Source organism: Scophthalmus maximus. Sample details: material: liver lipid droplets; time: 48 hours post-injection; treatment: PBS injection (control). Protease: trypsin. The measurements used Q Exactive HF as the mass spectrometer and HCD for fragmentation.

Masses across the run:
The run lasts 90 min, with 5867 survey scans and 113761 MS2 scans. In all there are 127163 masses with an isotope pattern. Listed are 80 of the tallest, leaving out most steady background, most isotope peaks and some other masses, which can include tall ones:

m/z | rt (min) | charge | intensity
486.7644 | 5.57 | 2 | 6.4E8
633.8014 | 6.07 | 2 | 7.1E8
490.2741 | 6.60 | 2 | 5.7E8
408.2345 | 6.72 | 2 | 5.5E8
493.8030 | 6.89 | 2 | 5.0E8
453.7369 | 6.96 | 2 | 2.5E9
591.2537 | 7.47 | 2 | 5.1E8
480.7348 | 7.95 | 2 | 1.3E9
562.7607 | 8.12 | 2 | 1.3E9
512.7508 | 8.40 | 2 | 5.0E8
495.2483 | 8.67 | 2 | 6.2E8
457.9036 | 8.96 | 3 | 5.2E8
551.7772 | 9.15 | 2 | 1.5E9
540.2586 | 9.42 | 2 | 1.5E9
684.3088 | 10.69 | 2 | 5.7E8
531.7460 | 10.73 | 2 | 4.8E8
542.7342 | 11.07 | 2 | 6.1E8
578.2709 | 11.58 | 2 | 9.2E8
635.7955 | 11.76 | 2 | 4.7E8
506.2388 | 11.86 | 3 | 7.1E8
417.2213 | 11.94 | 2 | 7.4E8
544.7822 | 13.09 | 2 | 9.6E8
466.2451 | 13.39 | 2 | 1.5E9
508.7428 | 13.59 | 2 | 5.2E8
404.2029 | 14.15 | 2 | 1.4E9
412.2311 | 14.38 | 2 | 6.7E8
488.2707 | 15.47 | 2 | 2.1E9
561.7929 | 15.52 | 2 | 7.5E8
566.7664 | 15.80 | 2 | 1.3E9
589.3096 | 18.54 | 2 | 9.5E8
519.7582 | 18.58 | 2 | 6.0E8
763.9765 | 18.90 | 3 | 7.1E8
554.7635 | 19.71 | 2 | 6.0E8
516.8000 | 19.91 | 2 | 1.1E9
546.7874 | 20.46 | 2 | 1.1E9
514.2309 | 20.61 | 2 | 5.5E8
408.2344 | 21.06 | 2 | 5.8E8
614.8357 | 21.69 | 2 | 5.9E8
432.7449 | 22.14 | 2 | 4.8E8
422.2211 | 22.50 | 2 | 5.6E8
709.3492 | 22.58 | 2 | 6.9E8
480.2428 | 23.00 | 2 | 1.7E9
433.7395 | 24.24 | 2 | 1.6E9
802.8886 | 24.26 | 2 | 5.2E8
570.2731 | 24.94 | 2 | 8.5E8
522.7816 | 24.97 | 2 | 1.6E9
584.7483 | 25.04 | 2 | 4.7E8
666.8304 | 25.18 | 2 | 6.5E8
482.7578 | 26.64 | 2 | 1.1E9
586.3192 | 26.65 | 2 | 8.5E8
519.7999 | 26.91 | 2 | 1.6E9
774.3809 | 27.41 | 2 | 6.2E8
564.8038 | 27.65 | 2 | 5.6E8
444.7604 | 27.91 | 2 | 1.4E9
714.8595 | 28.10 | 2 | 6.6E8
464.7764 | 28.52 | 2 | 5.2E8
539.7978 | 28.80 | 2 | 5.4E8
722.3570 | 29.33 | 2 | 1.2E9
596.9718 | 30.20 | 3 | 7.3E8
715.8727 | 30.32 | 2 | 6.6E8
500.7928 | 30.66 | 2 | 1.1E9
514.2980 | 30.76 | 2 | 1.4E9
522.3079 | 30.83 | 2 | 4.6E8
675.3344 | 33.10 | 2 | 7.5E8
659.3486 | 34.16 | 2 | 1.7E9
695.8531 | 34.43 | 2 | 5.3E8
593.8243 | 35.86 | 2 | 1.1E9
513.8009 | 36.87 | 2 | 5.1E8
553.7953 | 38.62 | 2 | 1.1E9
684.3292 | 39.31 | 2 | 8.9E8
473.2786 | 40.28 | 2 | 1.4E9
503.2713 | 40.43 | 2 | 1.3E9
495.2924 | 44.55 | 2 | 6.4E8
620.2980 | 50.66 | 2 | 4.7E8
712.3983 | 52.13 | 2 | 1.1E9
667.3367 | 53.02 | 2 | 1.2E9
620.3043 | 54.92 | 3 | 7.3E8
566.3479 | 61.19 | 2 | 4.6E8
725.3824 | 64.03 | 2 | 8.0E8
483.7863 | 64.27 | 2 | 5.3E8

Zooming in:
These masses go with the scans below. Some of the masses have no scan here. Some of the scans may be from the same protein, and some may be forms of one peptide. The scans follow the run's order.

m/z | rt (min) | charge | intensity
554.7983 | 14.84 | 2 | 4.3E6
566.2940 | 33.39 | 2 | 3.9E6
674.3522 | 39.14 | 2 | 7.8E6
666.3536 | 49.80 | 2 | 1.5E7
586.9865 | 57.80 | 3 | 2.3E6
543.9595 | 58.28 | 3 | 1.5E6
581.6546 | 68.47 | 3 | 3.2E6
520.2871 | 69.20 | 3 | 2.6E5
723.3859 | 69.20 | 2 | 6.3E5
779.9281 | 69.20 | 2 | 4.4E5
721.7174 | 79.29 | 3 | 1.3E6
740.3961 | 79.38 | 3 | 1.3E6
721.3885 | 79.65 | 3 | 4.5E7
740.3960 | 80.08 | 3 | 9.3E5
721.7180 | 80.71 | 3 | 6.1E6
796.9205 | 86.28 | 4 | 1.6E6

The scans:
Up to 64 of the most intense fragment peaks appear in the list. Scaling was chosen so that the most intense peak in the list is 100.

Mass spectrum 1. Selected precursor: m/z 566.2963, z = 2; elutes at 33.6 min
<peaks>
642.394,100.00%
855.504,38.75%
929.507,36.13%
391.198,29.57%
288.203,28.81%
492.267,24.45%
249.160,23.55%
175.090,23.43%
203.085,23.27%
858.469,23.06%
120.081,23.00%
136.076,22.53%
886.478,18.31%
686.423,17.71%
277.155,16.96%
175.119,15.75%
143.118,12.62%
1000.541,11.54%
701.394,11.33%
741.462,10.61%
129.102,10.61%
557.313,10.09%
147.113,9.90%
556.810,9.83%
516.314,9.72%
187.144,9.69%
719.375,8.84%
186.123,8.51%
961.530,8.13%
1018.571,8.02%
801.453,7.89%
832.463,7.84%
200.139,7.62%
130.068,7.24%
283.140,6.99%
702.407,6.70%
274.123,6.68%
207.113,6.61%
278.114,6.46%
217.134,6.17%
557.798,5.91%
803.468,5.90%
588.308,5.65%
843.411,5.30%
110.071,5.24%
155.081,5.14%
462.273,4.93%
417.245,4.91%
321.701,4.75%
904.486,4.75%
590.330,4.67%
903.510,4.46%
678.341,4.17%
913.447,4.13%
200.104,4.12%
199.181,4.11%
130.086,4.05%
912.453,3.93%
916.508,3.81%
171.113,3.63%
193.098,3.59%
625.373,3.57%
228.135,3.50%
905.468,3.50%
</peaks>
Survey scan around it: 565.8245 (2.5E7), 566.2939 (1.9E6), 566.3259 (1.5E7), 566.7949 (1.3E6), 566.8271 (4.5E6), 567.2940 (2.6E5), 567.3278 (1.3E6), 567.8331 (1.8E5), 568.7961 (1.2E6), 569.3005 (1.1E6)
Best match: MAAGDGLVELR (high, 99%)
Annotated peaks:
- 175.090: a2
- 175.119: y1
- 200.104: internal-AAG
- 203.085: b2
- 274.123: b3
- 288.203: y2
- 417.245: y3
- 516.314: y4
- 686.423: y6
- 801.453: y7
- 858.469: y8
- 929.507: y9
- 1000.541: y10

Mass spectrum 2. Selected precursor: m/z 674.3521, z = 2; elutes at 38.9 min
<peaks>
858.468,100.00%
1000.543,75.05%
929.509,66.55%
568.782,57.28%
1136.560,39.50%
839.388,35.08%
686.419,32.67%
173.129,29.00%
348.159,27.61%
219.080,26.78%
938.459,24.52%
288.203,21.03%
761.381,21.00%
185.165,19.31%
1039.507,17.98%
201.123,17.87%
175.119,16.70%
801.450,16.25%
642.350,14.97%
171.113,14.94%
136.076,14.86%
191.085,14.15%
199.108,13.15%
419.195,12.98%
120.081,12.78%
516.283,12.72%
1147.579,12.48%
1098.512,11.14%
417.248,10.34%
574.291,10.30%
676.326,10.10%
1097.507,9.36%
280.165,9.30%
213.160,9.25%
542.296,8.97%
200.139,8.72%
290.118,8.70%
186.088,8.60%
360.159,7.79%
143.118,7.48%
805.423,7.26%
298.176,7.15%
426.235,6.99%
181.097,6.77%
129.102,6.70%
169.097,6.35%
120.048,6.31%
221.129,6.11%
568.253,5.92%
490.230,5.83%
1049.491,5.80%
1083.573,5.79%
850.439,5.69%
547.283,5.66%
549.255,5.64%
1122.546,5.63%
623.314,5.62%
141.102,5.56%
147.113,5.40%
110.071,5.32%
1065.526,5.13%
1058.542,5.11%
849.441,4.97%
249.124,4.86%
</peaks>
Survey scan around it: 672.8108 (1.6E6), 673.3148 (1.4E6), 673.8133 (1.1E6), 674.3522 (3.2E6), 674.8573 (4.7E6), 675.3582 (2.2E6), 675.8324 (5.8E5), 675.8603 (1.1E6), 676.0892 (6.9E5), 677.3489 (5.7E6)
Compared with scan 1, the neutral mass is about 216.11 Da heavier. The peaks in common include scan 1's y1, y2, y3, y6, y7, y8, y9 and y10. Moved by the same mass: scan 1's b2 to 419.195 (b4 here), b3 to 490.230 (b5 here).
Best match: SLM[Oxidation]AAGDGLVELR (high, 99%)
Annotated peaks:
- 143.118: internal-GL-CO
- 171.113: internal-GL
- 173.129: a2
- 175.119: y1
- 185.165: internal-LV-CO
- 191.085: internal-M[Oxidation]A-CO
- 201.123: b2
- 213.160: internal-LV
- 219.080: internal-M[Oxidation]A
- 288.203: y2
- 290.118: internal-M[Oxidation]AA
- 348.159: b3
- 417.248: y3
- 419.195: b4
- 426.235: b5-CH4SO
- 490.230: b5
- 542.296: y11-CH4SO(2+)
- 574.291: y11(2+)
- 642.350: prec-CH4SO(2+)
- 686.419: y6
- 801.450: y7
- 858.468: y8
- 929.509: y9
- 1000.543: y10
- 1083.573: y11-CH4SO
- 1147.579: y11

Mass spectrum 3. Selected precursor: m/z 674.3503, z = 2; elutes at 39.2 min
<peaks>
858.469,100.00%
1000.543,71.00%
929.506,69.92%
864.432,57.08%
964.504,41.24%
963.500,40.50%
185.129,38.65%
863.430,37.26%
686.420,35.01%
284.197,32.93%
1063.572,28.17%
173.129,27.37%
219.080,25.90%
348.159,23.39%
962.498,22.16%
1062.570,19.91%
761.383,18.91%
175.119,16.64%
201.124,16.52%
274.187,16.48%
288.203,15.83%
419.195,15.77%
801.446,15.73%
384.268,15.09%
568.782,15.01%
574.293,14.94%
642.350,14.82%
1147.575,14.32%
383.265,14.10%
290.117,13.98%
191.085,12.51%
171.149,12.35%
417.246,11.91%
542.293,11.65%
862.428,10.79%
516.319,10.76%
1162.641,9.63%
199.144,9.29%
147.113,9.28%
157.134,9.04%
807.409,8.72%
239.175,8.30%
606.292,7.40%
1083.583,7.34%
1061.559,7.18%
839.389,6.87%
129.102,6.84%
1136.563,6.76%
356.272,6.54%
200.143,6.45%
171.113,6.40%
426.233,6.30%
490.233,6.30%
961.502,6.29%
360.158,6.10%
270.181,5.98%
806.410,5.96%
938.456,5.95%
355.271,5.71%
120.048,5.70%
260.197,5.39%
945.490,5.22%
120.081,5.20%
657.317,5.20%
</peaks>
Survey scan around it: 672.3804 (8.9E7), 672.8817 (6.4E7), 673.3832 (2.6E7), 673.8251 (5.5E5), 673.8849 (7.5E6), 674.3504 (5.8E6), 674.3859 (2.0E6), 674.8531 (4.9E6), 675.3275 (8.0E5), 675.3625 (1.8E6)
Same precursor as scan 2 and at about the same time. Recurring here: that scan's y3, y6, y7, y8, y9, y10, y11 and y11(2+).
Best match: SLM[Oxidation]AAGDGLVELR (high, 99%)
Annotated peaks:
- 171.113: internal-GL
- 173.129: a2
- 175.119: y1
- 191.085: internal-M[Oxidation]A-CO
- 201.124: b2
- 219.080: internal-M[Oxidation]A
- 270.181: internal-GLV
- 288.203: y2
- 290.117: internal-M[Oxidation]AA
- 348.159: b3
- 417.246: y3
- 419.195: b4
- 426.233: b5-CH4SO
- 490.233: b5
- 516.319: y4
- 542.293: y11-CH4SO(2+)
- 574.293: y11(2+)
- 642.350: prec-CH4SO(2+)
- 686.420: y6
- 801.446: y7
- 858.469: y8
- 929.506: y9
- 1000.543: y10
- 1083.583: y11-CH4SO
- 1147.575: y11

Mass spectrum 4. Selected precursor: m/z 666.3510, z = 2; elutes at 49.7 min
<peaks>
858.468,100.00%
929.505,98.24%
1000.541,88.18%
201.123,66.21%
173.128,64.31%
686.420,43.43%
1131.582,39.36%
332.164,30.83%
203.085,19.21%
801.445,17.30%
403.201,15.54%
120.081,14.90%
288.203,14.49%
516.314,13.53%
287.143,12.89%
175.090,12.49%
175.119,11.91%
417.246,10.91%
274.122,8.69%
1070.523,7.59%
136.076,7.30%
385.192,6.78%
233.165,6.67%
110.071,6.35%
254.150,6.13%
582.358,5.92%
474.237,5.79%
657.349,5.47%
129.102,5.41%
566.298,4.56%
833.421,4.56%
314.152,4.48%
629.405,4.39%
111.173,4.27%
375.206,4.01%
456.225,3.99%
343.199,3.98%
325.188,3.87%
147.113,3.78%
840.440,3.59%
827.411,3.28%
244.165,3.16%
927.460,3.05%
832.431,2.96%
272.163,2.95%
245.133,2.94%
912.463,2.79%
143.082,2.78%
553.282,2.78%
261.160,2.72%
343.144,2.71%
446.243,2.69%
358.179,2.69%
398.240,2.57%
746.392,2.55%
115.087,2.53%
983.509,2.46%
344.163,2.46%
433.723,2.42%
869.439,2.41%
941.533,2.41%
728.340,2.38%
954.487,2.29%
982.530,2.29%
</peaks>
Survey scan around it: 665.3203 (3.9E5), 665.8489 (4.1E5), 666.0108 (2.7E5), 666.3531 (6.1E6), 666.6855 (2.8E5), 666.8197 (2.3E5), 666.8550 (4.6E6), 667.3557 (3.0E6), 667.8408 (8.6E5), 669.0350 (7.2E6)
Relative to scan 3, this peptide measures about 16.00 Da lighter. The peaks in common include that scan's y2, y3, y4, y6, y7, y8, y9 and y10. Moved by the same mass, divided by the ion's charge: scan 3's b3 to 332.164, b4 to 403.201, b5 to 474.237, y11 to 1131.582, y11(2+) to 566.298.
Best match: SLMAAGDGLVELR (high, 99%)
Annotated peaks:
- 115.087: internal-AA-CO
- 143.082: internal-AA
- 173.128: a2
- 175.090: internal-MA-CO
- 175.119: y1
- 201.123: b2
- 203.085: internal-MA
- 245.133: internal-LM
- 274.122: internal-MAA
- 288.203: y2
- 314.152: b3-H2O
- 332.164: b3
- 375.206: a4
- 385.192: b4-H2O
- 403.201: b4
- 417.246: y3
- 446.243: a5
- 456.225: b5-H2O
- 474.237: b5
- 516.314: y4
- 566.298: y11(2+)
- 657.349: prec-H2O(2+)
- 686.420: y6
- 801.445: y7
- 858.468: y8
- 929.505: y9
- 982.530: y10-H2O
- 983.509: y10-NH3
- 1000.541: y10
- 1131.582: y11

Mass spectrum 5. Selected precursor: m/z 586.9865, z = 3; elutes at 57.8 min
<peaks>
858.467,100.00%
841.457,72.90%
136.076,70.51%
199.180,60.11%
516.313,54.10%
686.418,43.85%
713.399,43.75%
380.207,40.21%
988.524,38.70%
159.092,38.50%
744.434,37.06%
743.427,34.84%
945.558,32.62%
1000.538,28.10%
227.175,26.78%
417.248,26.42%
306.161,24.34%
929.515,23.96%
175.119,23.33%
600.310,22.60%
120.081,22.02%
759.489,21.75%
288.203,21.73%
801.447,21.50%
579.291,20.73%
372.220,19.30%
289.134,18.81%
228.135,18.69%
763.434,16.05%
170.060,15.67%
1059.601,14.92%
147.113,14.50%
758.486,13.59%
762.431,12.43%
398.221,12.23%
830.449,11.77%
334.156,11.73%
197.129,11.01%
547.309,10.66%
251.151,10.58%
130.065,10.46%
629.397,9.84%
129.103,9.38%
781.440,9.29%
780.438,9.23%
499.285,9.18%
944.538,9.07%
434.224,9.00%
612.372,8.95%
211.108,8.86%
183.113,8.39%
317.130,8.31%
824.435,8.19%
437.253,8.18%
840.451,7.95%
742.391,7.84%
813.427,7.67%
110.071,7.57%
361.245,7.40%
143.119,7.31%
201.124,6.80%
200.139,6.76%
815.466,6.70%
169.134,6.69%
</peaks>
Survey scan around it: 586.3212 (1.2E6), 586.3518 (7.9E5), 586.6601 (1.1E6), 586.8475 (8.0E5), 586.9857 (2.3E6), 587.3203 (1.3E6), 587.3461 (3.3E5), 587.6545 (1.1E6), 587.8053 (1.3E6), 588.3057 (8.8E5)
Against scan 2, the neutral mass is about 411.25 Da heavier. Recurring here: that scan's y1, y2, y3, y6, y7, y8 and y10. Moved by the same mass: scan 2's b2 to 612.372 (b6 here), b4 to 830.449 (b8 here).
Best match: LIANSLM[Oxidation]AAGDGLVELR (high, 99%)
Annotated peaks:
- 175.119: y1
- 183.113: internal-SL-H2O
- 199.180: a2
- 201.124: internal-SL
- 227.175: b2
- 288.203: y2
- 417.248: y3
- 499.285: b5
- 516.313: y4
- 612.372: b6
- 629.397: y5
- 686.418: y6
- 801.447: y7
- 830.449: b8
- 840.451: y8-H2O
- 858.467: y8
- 1000.538: y10

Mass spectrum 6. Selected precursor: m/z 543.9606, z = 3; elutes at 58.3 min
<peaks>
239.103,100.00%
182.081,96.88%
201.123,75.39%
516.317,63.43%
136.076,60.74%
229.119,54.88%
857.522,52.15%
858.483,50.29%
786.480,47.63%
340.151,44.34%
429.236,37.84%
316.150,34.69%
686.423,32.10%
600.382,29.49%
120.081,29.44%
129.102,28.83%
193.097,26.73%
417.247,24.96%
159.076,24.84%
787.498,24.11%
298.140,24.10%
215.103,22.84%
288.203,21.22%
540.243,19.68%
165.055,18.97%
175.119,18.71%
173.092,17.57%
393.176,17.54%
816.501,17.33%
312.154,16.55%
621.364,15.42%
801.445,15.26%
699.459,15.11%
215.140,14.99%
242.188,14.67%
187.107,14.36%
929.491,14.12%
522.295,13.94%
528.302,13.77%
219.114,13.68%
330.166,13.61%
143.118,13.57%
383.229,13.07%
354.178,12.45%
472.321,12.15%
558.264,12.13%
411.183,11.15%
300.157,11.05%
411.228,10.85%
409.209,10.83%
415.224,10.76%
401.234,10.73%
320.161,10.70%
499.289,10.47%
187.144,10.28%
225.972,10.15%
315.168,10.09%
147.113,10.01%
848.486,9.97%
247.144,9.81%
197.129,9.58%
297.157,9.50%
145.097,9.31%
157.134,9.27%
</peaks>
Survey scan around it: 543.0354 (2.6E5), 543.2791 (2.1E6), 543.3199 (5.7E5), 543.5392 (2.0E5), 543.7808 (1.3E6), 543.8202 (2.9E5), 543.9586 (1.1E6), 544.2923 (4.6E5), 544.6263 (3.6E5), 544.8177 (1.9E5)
Relative to scan 4, the neutral mass is about 298.17 Da heavier. The peaks in common include scan 4's y1, y2, y3, y4, y6, y7, y8 and y9. Shifted by that mass: scan 4's b2 to 499.289 (b5 here).
Best match: IANSLMAAGDGLVELR (high, 99%)
Annotated peaks:
- 157.134: a2
- 175.119: y1
- 288.203: y2
- 401.234: y7(2+)
- 417.247: y3
- 499.289: b5
- 516.317: y4
- 686.423: y6
- 801.445: y7
- 858.483: y8
- 929.491: y9

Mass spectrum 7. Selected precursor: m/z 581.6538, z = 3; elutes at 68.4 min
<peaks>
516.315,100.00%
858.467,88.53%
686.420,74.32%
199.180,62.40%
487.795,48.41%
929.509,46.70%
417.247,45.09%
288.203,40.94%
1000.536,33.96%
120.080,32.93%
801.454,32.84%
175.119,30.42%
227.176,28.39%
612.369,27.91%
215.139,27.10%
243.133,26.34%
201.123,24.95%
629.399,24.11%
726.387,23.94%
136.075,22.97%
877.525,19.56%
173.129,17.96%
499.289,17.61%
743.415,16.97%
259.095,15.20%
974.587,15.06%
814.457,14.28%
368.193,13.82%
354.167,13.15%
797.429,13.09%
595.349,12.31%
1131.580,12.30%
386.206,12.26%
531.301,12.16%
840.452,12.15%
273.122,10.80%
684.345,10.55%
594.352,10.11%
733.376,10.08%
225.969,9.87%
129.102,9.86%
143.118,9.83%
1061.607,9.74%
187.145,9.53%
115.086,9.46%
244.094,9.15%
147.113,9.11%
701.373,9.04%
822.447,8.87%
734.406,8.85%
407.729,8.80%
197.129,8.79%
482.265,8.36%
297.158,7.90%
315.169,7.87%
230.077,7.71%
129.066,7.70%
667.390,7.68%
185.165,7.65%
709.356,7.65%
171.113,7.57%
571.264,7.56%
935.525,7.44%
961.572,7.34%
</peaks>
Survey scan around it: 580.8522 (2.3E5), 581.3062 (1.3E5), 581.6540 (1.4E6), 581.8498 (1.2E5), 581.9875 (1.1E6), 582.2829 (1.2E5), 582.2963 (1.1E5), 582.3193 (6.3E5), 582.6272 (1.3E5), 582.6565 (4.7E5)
Relative to scan 5, the neutral mass is about 16.00 Da lighter. The peaks in common include that scan's y2, y3, y4, y5, y6, y7, y8 and y10. Shifted by that mass: scan 5's b8 to 814.457.
Best match: LIANSLMAAGDGLVELR (high, 99%)
Annotated peaks:
- 129.066: internal-AG
- 143.118: internal-GL-CO
- 171.113: internal-GL
- 173.129: internal-SL-CO
- 175.119: y1
- 199.180: a2
- 201.123: internal-SL
- 215.139: internal-EL-CO
- 227.176: b2
- 230.077: internal-GDG
- 243.133: internal-EL
- 244.094: internal-AGD
- 273.122: internal-ANS
- 288.203: y2
- 297.158: internal-NSL-H2O
- 315.169: internal-NSL
- 386.206: internal-IANS
- 417.247: y3
- 482.265: b5-NH3
- 499.289: b5
- 516.315: y4
- 595.349: b6-NH3
- 612.369: b6
- 629.399: y5
- 686.420: y6
- 726.387: b7-NH3
- 743.415: b7
- 797.429: b8-NH3
- 801.454: y7
- 814.457: b8
- 840.452: y8-H2O
- 858.467: y8
- 929.509: y9
- 1000.536: y10
- 1131.580: y11

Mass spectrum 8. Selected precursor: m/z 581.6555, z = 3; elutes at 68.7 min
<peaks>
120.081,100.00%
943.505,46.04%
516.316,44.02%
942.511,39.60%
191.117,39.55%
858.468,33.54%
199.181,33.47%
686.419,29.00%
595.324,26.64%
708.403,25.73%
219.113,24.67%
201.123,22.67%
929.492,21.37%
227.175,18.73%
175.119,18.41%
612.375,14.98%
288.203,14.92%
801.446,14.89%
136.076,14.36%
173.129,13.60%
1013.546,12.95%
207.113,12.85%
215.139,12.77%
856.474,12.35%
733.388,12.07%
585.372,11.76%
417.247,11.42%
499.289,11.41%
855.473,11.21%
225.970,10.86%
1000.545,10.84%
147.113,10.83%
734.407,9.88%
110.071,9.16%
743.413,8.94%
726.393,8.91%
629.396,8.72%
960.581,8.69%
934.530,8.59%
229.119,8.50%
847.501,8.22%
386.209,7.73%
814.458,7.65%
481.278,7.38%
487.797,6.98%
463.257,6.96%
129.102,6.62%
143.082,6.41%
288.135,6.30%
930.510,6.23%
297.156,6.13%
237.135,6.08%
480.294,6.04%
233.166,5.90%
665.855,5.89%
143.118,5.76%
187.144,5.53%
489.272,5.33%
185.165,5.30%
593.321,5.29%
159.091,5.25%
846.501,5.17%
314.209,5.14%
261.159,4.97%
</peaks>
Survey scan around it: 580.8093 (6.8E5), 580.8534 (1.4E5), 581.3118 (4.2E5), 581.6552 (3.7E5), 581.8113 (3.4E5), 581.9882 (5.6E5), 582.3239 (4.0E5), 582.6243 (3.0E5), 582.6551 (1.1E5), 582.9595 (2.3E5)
Same precursor as scan 7 and at about the same time. Recurring here: scan 7's y2, y3, y4, y5, y6, y7, y8 and y10.
Best match: LIANSLMAAGDGLVELR (high, 99%)
Annotated peaks:
- 175.119: y1
- 199.181: a2
- 227.175: b2
- 288.203: y2
- 417.247: y3
- 481.278: b5-H2O
- 499.289: b5
- 516.316: y4
- 612.375: b6
- 629.396: y5
- 686.419: y6
- 726.393: b7-NH3
- 743.413: b7
- 801.446: y7
- 814.458: b8
- 858.468: y8
- 942.511: b10
- 1000.545: y10

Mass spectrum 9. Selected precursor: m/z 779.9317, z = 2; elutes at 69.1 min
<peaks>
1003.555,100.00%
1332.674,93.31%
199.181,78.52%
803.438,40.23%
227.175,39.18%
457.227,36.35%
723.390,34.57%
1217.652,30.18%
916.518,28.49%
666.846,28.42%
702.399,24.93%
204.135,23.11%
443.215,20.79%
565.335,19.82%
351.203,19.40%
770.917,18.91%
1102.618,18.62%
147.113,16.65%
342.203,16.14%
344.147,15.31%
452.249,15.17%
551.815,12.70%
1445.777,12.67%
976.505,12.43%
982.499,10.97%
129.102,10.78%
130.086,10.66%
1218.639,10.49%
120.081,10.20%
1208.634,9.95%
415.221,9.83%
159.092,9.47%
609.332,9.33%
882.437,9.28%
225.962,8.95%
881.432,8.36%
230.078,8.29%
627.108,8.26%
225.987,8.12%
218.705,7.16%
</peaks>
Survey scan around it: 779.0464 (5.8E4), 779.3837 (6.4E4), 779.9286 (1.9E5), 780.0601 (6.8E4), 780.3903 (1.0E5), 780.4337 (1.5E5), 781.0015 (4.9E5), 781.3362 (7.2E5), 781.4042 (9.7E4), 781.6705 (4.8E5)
Best match: ILDDVSLTHLTFGK (high, 99%)
Annotated peaks:
- 120.081: imm F
- 129.102: y1-H2O
- 130.086: y1-NH3
- 147.113: y1
- 199.181: a2
- 204.135: y2
- 227.175: b2
- 342.203: b3
- 344.147: internal-LDD
- 351.203: y3
- 415.221: internal-DVSL
- 443.215: internal-LDDV
- 452.249: y4
- 457.227: b4
- 551.815: y10(2+)
- 565.335: y5
- 609.332: y11(2+)
- 666.846: y12(2+)
- 702.399: y6
- 723.390: y13(2+)
- 770.917: prec-H2O(2+)
- 803.438: y7
- 916.518: y8
- 976.505: b9-H2O
- 1003.555: y9
- 1102.618: y10
- 1208.634: b11
- 1217.652: y11
- 1332.674: y12
- 1445.777: y13

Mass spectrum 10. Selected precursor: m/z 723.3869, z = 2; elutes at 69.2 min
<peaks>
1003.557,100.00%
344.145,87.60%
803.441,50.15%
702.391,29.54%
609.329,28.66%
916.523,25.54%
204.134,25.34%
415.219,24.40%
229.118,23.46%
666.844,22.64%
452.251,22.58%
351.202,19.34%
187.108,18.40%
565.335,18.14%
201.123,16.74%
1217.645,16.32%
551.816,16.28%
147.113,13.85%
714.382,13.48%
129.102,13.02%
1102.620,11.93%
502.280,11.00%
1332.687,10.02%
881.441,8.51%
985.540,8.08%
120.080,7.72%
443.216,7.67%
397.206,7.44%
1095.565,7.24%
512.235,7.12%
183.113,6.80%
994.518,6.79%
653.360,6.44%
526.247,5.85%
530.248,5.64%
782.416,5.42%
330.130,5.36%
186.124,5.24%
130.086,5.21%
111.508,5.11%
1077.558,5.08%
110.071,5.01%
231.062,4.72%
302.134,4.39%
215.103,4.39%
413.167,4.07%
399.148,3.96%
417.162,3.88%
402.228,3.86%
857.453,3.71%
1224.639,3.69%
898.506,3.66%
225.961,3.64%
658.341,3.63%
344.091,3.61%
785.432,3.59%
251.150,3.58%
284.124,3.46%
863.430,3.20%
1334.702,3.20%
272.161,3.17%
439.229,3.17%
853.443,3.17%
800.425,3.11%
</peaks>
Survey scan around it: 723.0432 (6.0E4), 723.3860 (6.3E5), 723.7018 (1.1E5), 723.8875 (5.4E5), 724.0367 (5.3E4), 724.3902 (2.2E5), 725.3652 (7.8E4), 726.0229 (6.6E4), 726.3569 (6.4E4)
Compared with scan 9, this peptide measures about 113.09 Da lighter. The two peak together, so the shorter may have broken off the longer in the ion source. The peaks in common include scan 9's y8, y9, y10, y10(2+), y11, y11(2+), y12 and y12(2+). Moved by the same mass: scan 9's b3 to 229.118 (b2 here), b4 to 344.145 (b3 here), b11 to 1095.565 (b10 here).
Best match: LDDVSLTHLTFGK (high, 99%)
Annotated peaks:
- 110.071: imm H
- 120.080: imm F
- 129.102: y1-H2O
- 130.086: y1-NH3
- 147.113: y1
- 186.124: y2-H2O
- 187.108: y2-NH3
- 201.123: a2
- 204.134: y2
- 215.103: internal-DV
- 229.118: b2
- 231.062: internal-DD
- 251.150: internal-HL
- 284.124: internal-DVS-H2O
- 302.134: internal-DVS
- 330.130: internal-DDV
- 344.145: b3
- 351.202: y3
- 402.228: y7(2+)
- 415.219: a4
- 417.162: internal-DDVS
- 439.229: internal-SLTH
- 443.216: b4
- 452.251: y4
- 502.280: y9(2+)
- 512.235: b5-H2O
- 530.248: b5
- 551.816: y10(2+)
- 565.335: y5
- 609.329: y11(2+)
- 666.844: y12(2+)
- 702.391: y6
- 714.382: prec-H2O(2+)
- 785.432: y7-H2O
- 803.441: y7
- 853.443: a8
- 863.430: b8-H2O
- 881.441: b8
- 898.506: y8-H2O
- 916.523: y8
- 985.540: y9-H2O
- 994.518: b9
- 1003.557: y9
- 1077.558: b10-H2O
- 1095.565: b10
- 1102.620: y10
- 1217.645: y11
- 1224.639: b11-H2O
- 1332.687: y12

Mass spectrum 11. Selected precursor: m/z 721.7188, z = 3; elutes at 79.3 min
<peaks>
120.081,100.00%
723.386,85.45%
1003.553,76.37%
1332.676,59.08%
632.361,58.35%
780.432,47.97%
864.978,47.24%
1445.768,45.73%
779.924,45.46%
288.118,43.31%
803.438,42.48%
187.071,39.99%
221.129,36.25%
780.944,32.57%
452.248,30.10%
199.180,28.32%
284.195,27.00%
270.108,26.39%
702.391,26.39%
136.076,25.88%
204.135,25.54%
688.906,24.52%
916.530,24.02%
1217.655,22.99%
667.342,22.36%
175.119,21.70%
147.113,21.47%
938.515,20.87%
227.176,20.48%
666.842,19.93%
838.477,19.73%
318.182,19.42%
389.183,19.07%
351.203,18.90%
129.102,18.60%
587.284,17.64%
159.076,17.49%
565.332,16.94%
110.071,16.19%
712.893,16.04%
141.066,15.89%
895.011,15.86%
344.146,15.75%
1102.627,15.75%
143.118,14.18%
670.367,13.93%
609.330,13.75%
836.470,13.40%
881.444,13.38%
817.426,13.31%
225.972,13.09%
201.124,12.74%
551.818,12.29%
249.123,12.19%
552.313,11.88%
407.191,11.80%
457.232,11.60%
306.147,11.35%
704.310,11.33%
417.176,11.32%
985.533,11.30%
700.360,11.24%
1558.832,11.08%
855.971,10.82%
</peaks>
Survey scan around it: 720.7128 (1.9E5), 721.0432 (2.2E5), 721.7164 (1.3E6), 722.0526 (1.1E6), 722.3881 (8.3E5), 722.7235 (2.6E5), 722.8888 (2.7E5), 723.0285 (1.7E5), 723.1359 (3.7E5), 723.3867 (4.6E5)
Compared with scan 9, the neutral mass is about 604.29 Da heavier. The peaks in common include that scan's y10, y10(2+), y11, y11(2+), y12, y12(2+), y13 and y13(2+).
Best match: AN[Deamidated]TFGLILDDVSLTHLTFGK (high, 98%)
Annotated peaks:
- 110.071: imm H
- 120.081: imm F
- 129.102: y1-H2O
- 147.113: y1
- 159.076: a2
- 187.071: b2
- 199.180: internal-LI-CO
- 201.124: internal-SL
- 204.135: y2
- 221.129: internal-TF-CO
- 227.176: internal-LI
- 249.123: internal-TF
- 270.108: b3-H2O
- 284.195: internal-GLI
- 288.118: b3
- 306.147: internal-TFG
- 318.182: internal-FGL
- 344.146: internal-LDD
- 351.203: y3
- 417.176: b4-H2O
- 452.248: y4
- 457.232: internal-ILDD
- 551.818: y10(2+)
- 565.332: y5
- 587.284: b6-H2O
- 609.330: y11(2+)
- 666.842: y12(2+)
- 667.342: y12(2+) isotope
- 700.360: b7-H2O
- 702.391: y6
- 723.386: y13(2+)
- 779.924: y14(2+)
- 780.432: y14(2+) isotope
- 803.438: y7
- 836.470: y15(2+)
- 855.971: y16-H2O(2+)
- 864.978: y16(2+)
- 916.530: y8
- 938.515: y17(2+)
- 985.533: y9-H2O
- 1003.553: y9
- 1102.627: y10
- 1217.655: y11
- 1332.676: y12
- 1445.768: y13
- 1558.832: y14

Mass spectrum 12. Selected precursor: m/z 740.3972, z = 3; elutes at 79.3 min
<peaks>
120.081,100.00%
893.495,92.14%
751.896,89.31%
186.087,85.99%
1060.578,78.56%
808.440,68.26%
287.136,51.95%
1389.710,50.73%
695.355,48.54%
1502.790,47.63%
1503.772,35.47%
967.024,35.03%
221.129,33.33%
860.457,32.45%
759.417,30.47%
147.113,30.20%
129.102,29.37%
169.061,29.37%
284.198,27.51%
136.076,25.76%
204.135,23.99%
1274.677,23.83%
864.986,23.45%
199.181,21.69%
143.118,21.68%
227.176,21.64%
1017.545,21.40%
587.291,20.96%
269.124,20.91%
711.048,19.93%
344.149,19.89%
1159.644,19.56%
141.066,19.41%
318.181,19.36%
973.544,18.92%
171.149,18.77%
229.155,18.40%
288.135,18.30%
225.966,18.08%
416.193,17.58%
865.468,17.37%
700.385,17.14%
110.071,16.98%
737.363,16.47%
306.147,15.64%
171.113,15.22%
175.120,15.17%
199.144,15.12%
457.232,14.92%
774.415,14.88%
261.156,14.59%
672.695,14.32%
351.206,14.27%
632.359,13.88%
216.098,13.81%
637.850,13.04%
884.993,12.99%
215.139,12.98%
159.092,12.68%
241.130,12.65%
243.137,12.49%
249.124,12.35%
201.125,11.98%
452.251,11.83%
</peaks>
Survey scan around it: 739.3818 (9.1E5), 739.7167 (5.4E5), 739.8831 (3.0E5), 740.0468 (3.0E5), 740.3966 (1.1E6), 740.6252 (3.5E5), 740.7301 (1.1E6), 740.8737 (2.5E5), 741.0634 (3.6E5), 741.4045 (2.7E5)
Relative to scan 11, the neutral mass is about 56.04 Da heavier. The peaks in common include that scan's y1, y2, y3 and y4.
Best match: ANTFGLILDDVSLTH[Carbamidomethyl]LTFGK (medium, 75%) or other (very low, 25%)
Annotated peaks:
- 110.071: imm H
- 120.081: imm F
- 129.102: y1-H2O
- 143.118: internal-GL-CO
- 147.113: y1
- 169.061: b2-NH3
- 171.113: internal-GL
- 186.087: b2
- 199.181: internal-LI-CO
- 201.125: internal-SL
- 204.135: y2
- 215.139: internal-LT
- 216.098: internal-NT
- 221.129: internal-TF-CO
- 227.176: internal-LI
- 249.124: internal-TF
- 269.124: b3-H2O
- 284.198: internal-GLI
- 287.136: b3
- 288.135: internal-TFG-H2O
- 306.147: internal-TFG
- 318.181: internal-FGL
- 351.206: y3
- 416.193: b4-H2O
- 452.251: y4
- 457.232: internal-ILDD
- 587.291: b6-NH3
- 637.850: y11(2+)
- 695.355: y12(2+)
- 751.896: y13(2+)
- 759.417: y6
- 808.440: y14(2+)
- 860.457: y7
- 864.986: y15(2+)
- 893.495: y16(2+)
- 967.024: y17(2+)
- 973.544: y8
- 1017.545: y18(2+)
- 1060.578: y9
- 1159.644: y10
- 1274.677: y11
- 1389.710: y12
- 1502.790: y13

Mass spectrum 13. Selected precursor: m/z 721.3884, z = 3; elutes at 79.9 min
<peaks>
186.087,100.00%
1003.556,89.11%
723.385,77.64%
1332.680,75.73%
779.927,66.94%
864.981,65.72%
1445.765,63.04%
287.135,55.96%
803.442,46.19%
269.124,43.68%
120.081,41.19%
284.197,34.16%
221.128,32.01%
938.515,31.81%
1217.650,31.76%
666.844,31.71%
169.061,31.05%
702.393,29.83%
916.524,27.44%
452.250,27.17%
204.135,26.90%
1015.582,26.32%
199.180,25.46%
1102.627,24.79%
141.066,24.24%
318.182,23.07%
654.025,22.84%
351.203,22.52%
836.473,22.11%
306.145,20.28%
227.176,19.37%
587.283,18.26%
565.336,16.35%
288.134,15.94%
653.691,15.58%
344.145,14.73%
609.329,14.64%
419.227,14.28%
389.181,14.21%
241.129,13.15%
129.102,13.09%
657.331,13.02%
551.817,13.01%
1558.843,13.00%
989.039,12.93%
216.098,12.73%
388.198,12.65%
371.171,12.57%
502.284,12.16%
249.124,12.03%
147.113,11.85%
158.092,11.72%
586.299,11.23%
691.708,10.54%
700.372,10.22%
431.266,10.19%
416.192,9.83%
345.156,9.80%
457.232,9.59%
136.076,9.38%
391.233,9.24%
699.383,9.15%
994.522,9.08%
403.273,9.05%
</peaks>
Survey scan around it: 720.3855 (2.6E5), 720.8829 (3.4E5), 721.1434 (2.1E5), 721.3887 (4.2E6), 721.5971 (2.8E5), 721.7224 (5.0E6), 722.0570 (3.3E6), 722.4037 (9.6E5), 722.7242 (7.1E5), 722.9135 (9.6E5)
Relative to scan 11, this peptide measures about 0.99 Da lighter. The peaks in common include that scan's y12(2+), y13, y13(2+), y14, y14(2+), y15(2+), y16(2+) and y17(2+). Moved by the same mass: that scan's b3 to 287.135.
Best match: ANTFGLILDDVSLTHLTFGK (high, 99%)
Annotated peaks:
- 120.081: imm F
- 129.102: y1-H2O
- 147.113: y1
- 158.092: a2
- 169.061: b2-NH3
- 186.087: b2
- 199.180: internal-LI-CO
- 204.135: y2
- 216.098: internal-NT
- 221.128: internal-TF-CO
- 227.176: internal-LI
- 249.124: internal-TF
- 269.124: b3-H2O
- 284.197: internal-GLI
- 287.135: b3
- 288.134: internal-TFG-H2O
- 306.145: internal-TFG
- 318.182: internal-FGL
- 344.145: internal-LDD
- 351.203: y3
- 416.192: b4-H2O
- 419.227: internal-TFGL
- 431.266: internal-FGLI
- 452.250: y4
- 457.232: internal-ILDD
- 502.284: y9(2+)
- 551.817: y10(2+)
- 565.336: y5
- 586.299: b6-H2O
- 587.283: b6-NH3
- 609.329: y11(2+)
- 666.844: y12(2+)
- 699.383: b7-H2O
- 700.372: b7-NH3
- 702.393: y6
- 723.385: y13(2+)
- 779.927: y14(2+)
- 803.442: y7
- 836.473: y15(2+)
- 864.981: y16(2+)
- 916.524: y8
- 938.515: y17(2+)
- 989.039: y18(2+)
- 1003.556: y9
- 1102.627: y10
- 1217.650: y11
- 1332.680: y12
- 1445.765: y13
- 1558.843: y14

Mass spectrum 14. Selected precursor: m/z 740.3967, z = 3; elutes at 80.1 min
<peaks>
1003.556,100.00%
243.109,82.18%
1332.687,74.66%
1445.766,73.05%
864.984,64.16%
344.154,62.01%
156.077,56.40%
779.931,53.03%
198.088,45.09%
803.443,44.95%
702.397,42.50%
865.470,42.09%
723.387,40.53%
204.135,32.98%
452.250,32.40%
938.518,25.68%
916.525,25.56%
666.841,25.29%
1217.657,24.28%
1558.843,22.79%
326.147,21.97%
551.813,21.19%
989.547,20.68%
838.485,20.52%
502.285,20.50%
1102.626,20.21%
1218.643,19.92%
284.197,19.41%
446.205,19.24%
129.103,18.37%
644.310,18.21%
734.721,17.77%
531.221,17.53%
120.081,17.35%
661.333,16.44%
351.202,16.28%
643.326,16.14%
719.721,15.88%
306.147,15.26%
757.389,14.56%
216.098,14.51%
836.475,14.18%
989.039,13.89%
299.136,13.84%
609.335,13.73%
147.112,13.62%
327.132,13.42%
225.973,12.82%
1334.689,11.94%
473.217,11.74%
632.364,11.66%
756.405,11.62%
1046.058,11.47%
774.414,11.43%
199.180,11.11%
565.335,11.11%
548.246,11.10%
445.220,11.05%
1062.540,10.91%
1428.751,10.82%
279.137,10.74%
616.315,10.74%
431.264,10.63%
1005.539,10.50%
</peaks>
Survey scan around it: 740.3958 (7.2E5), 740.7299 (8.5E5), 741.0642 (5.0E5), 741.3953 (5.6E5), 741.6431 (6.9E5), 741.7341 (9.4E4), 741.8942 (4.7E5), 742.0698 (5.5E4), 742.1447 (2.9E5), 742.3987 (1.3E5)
Best match: none found

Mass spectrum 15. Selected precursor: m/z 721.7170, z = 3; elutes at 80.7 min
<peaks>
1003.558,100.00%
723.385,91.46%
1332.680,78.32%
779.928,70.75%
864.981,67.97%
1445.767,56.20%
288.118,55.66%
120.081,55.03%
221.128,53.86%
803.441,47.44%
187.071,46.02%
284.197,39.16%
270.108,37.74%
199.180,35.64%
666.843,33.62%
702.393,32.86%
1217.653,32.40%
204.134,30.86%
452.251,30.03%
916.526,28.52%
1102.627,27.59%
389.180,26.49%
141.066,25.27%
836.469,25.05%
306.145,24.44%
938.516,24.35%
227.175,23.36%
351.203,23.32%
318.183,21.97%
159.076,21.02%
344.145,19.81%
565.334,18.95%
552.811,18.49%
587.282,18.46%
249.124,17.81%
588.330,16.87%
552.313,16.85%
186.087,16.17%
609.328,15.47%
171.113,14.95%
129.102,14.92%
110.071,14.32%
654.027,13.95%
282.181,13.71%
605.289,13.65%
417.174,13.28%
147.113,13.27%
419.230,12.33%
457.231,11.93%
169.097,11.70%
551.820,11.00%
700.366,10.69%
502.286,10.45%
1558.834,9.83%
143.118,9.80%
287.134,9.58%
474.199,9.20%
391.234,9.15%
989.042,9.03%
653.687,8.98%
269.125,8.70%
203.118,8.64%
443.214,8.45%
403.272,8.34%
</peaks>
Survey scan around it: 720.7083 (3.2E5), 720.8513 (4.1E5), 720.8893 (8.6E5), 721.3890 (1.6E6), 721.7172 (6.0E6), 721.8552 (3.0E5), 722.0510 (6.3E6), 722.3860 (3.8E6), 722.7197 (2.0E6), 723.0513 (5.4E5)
Same precursor as scan 11. Recurring here: scan 11's y12, y12(2+), y13, y13(2+), y14(2+), y15(2+), y16(2+) and y17(2+).
Best match: AN[Deamidated]TFGLILDDVSLTHLTFGK (fairly high, 95%)
Annotated peaks:
- 110.071: imm H
- 120.081: imm F
- 129.102: y1-H2O
- 143.118: internal-GL-CO
- 147.113: y1
- 159.076: a2
- 171.113: internal-GL
- 187.071: b2
- 199.180: internal-LI-CO
- 204.134: y2
- 221.128: internal-TF-CO
- 227.175: internal-LI
- 249.124: internal-TF
- 270.108: b3-H2O
- 284.197: internal-GLI
- 288.118: b3
- 306.145: internal-TFG
- 318.183: internal-FGL
- 344.145: internal-LDD
- 351.203: y3
- 417.174: b4-H2O
- 419.230: internal-TFGL
- 443.214: internal-LDDV
- 452.251: y4
- 457.231: internal-ILDD
- 474.199: b5-H2O
- 502.286: y9(2+)
- 551.820: y10(2+)
- 565.334: y5
- 587.282: b6-H2O
- 605.289: b6
- 609.328: y11(2+)
- 666.843: y12(2+)
- 700.366: b7-H2O
- 702.393: y6
- 723.385: y13(2+)
- 779.928: y14(2+)
- 803.441: y7
- 836.469: y15(2+)
- 864.981: y16(2+)
- 916.526: y8
- 938.516: y17(2+)
- 989.042: y18(2+)
- 1003.558: y9
- 1102.627: y10
- 1217.653: y11
- 1332.680: y12
- 1445.767: y13

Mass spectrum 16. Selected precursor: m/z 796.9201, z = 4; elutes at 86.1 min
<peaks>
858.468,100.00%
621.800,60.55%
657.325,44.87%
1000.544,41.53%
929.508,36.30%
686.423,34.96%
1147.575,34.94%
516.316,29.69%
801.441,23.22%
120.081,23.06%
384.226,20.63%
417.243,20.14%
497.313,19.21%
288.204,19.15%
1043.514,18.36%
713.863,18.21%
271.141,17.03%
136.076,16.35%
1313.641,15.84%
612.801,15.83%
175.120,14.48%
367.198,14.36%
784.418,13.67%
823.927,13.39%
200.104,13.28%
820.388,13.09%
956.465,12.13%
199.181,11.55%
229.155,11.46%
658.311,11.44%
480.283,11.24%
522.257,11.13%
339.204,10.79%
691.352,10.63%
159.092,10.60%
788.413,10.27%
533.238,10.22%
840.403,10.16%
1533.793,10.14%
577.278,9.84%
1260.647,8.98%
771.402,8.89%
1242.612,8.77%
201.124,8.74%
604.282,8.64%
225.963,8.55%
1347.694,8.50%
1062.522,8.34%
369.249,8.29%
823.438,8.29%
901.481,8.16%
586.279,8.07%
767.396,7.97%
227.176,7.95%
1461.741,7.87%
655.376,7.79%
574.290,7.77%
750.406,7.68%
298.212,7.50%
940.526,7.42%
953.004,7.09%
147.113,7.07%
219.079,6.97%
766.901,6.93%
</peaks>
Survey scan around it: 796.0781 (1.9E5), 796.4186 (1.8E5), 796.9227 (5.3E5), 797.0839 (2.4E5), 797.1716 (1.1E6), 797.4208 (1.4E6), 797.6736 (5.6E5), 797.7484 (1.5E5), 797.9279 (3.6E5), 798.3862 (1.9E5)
Relative to scan 5, the neutral mass is about 1425.71 Da heavier. Recurring here: scan 5's y1, y2, y3, y4, y6, y7, y8 and y10.
Best match: QAAIISAEGDSQAALLIANSLM[Oxidation]AAGDGLVELR (high, 99%)
Annotated peaks:
- 175.120: y1
- 199.181: internal-II-CO
- 200.104: b2
- 201.124: internal-IS
- 219.079: internal-M[Oxidation]A
- 227.176: internal-II
- 271.141: b3
- 288.204: y2
- 298.212: internal-AII
- 367.198: b4-NH3
- 369.249: internal-AAII
- 384.226: b4
- 417.243: y3
- 480.283: b5-NH3
- 497.313: b5
- 516.316: y4
- 574.290: y11(2+)
- 655.376: b7
- 686.423: y6
- 766.901: y15(2+)
- 767.396: b8-NH3
- 784.418: b8
- 801.441: y7
- 823.438: y16(2+)
- 858.468: y8
- 929.508: y9
- 956.465: b10
- 1000.544: y10
- 1043.514: b11
- 1147.575: y11
- 1242.612: b13
- 1260.647: y12
- 1313.641: b14
- 1347.694: y13
- 1461.741: y14

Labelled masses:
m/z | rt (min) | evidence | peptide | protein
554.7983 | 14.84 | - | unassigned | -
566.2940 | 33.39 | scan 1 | MAAGDGLVELR | Prohibitin (A0A6A4SPQ5)
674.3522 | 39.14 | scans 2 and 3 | SLM[Oxidation]AAGDGLVELR | Prohibitin (A0A6A4SPQ5)
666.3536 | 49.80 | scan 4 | SLMAAGDGLVELR | Prohibitin (A0A6A4SPQ5)
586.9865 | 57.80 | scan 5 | LIANSLM[Oxidation]AAGDGLVELR | Prohibitin (A0A6A4SPQ5)
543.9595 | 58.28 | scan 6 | IANSLMAAGDGLVELR | Prohibitin (A0A6A4SPQ5)
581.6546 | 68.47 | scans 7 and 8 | LIANSLMAAGDGLVELR | Prohibitin (A0A6A4SPQ5)
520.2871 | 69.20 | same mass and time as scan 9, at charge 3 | ILDDVSLTHLTFGK | Prohibitin (A0A6A4SPQ5)
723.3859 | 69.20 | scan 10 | LDDVSLTHLTFGK | Prohibitin (A0A6A4SPQ5)
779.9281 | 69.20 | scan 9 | ILDDVSLTHLTFGK | Prohibitin (A0A6A4SPQ5)
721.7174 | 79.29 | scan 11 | AN[Deamidated]TFGLILDDVSLTHLTFGK | Prohibitin (A0A6A4SPQ5)
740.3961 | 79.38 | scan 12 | ANTFGLILDDVSLTH[Carbamidomethyl]LTFGK (uncertain) | Prohibitin (A0A6A4SPQ5), if the peptide is right
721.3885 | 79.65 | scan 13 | ANTFGLILDDVSLTHLTFGK | Prohibitin (A0A6A4SPQ5)
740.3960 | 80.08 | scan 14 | unassigned | -
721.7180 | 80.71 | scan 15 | AN[Deamidated]TFGLILDDVSLTHLTFGK | Prohibitin (A0A6A4SPQ5)
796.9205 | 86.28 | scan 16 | QAAIISAEGDSQAALLIANSLM[Oxidation]AAGDGLVELR | Prohibitin (A0A6A4SPQ5)

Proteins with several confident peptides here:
- Scans 1, 2, 3, 4, 5, 6, 7, 8, 9, 10, 11, 13, 15 and 16: 8 peptides of Prohibitin (F2P81_015351, A0A6A4SPQ5). These scans cover residues 224-243 and 274-305 of its 338 residues. Scan 12 may belong here too.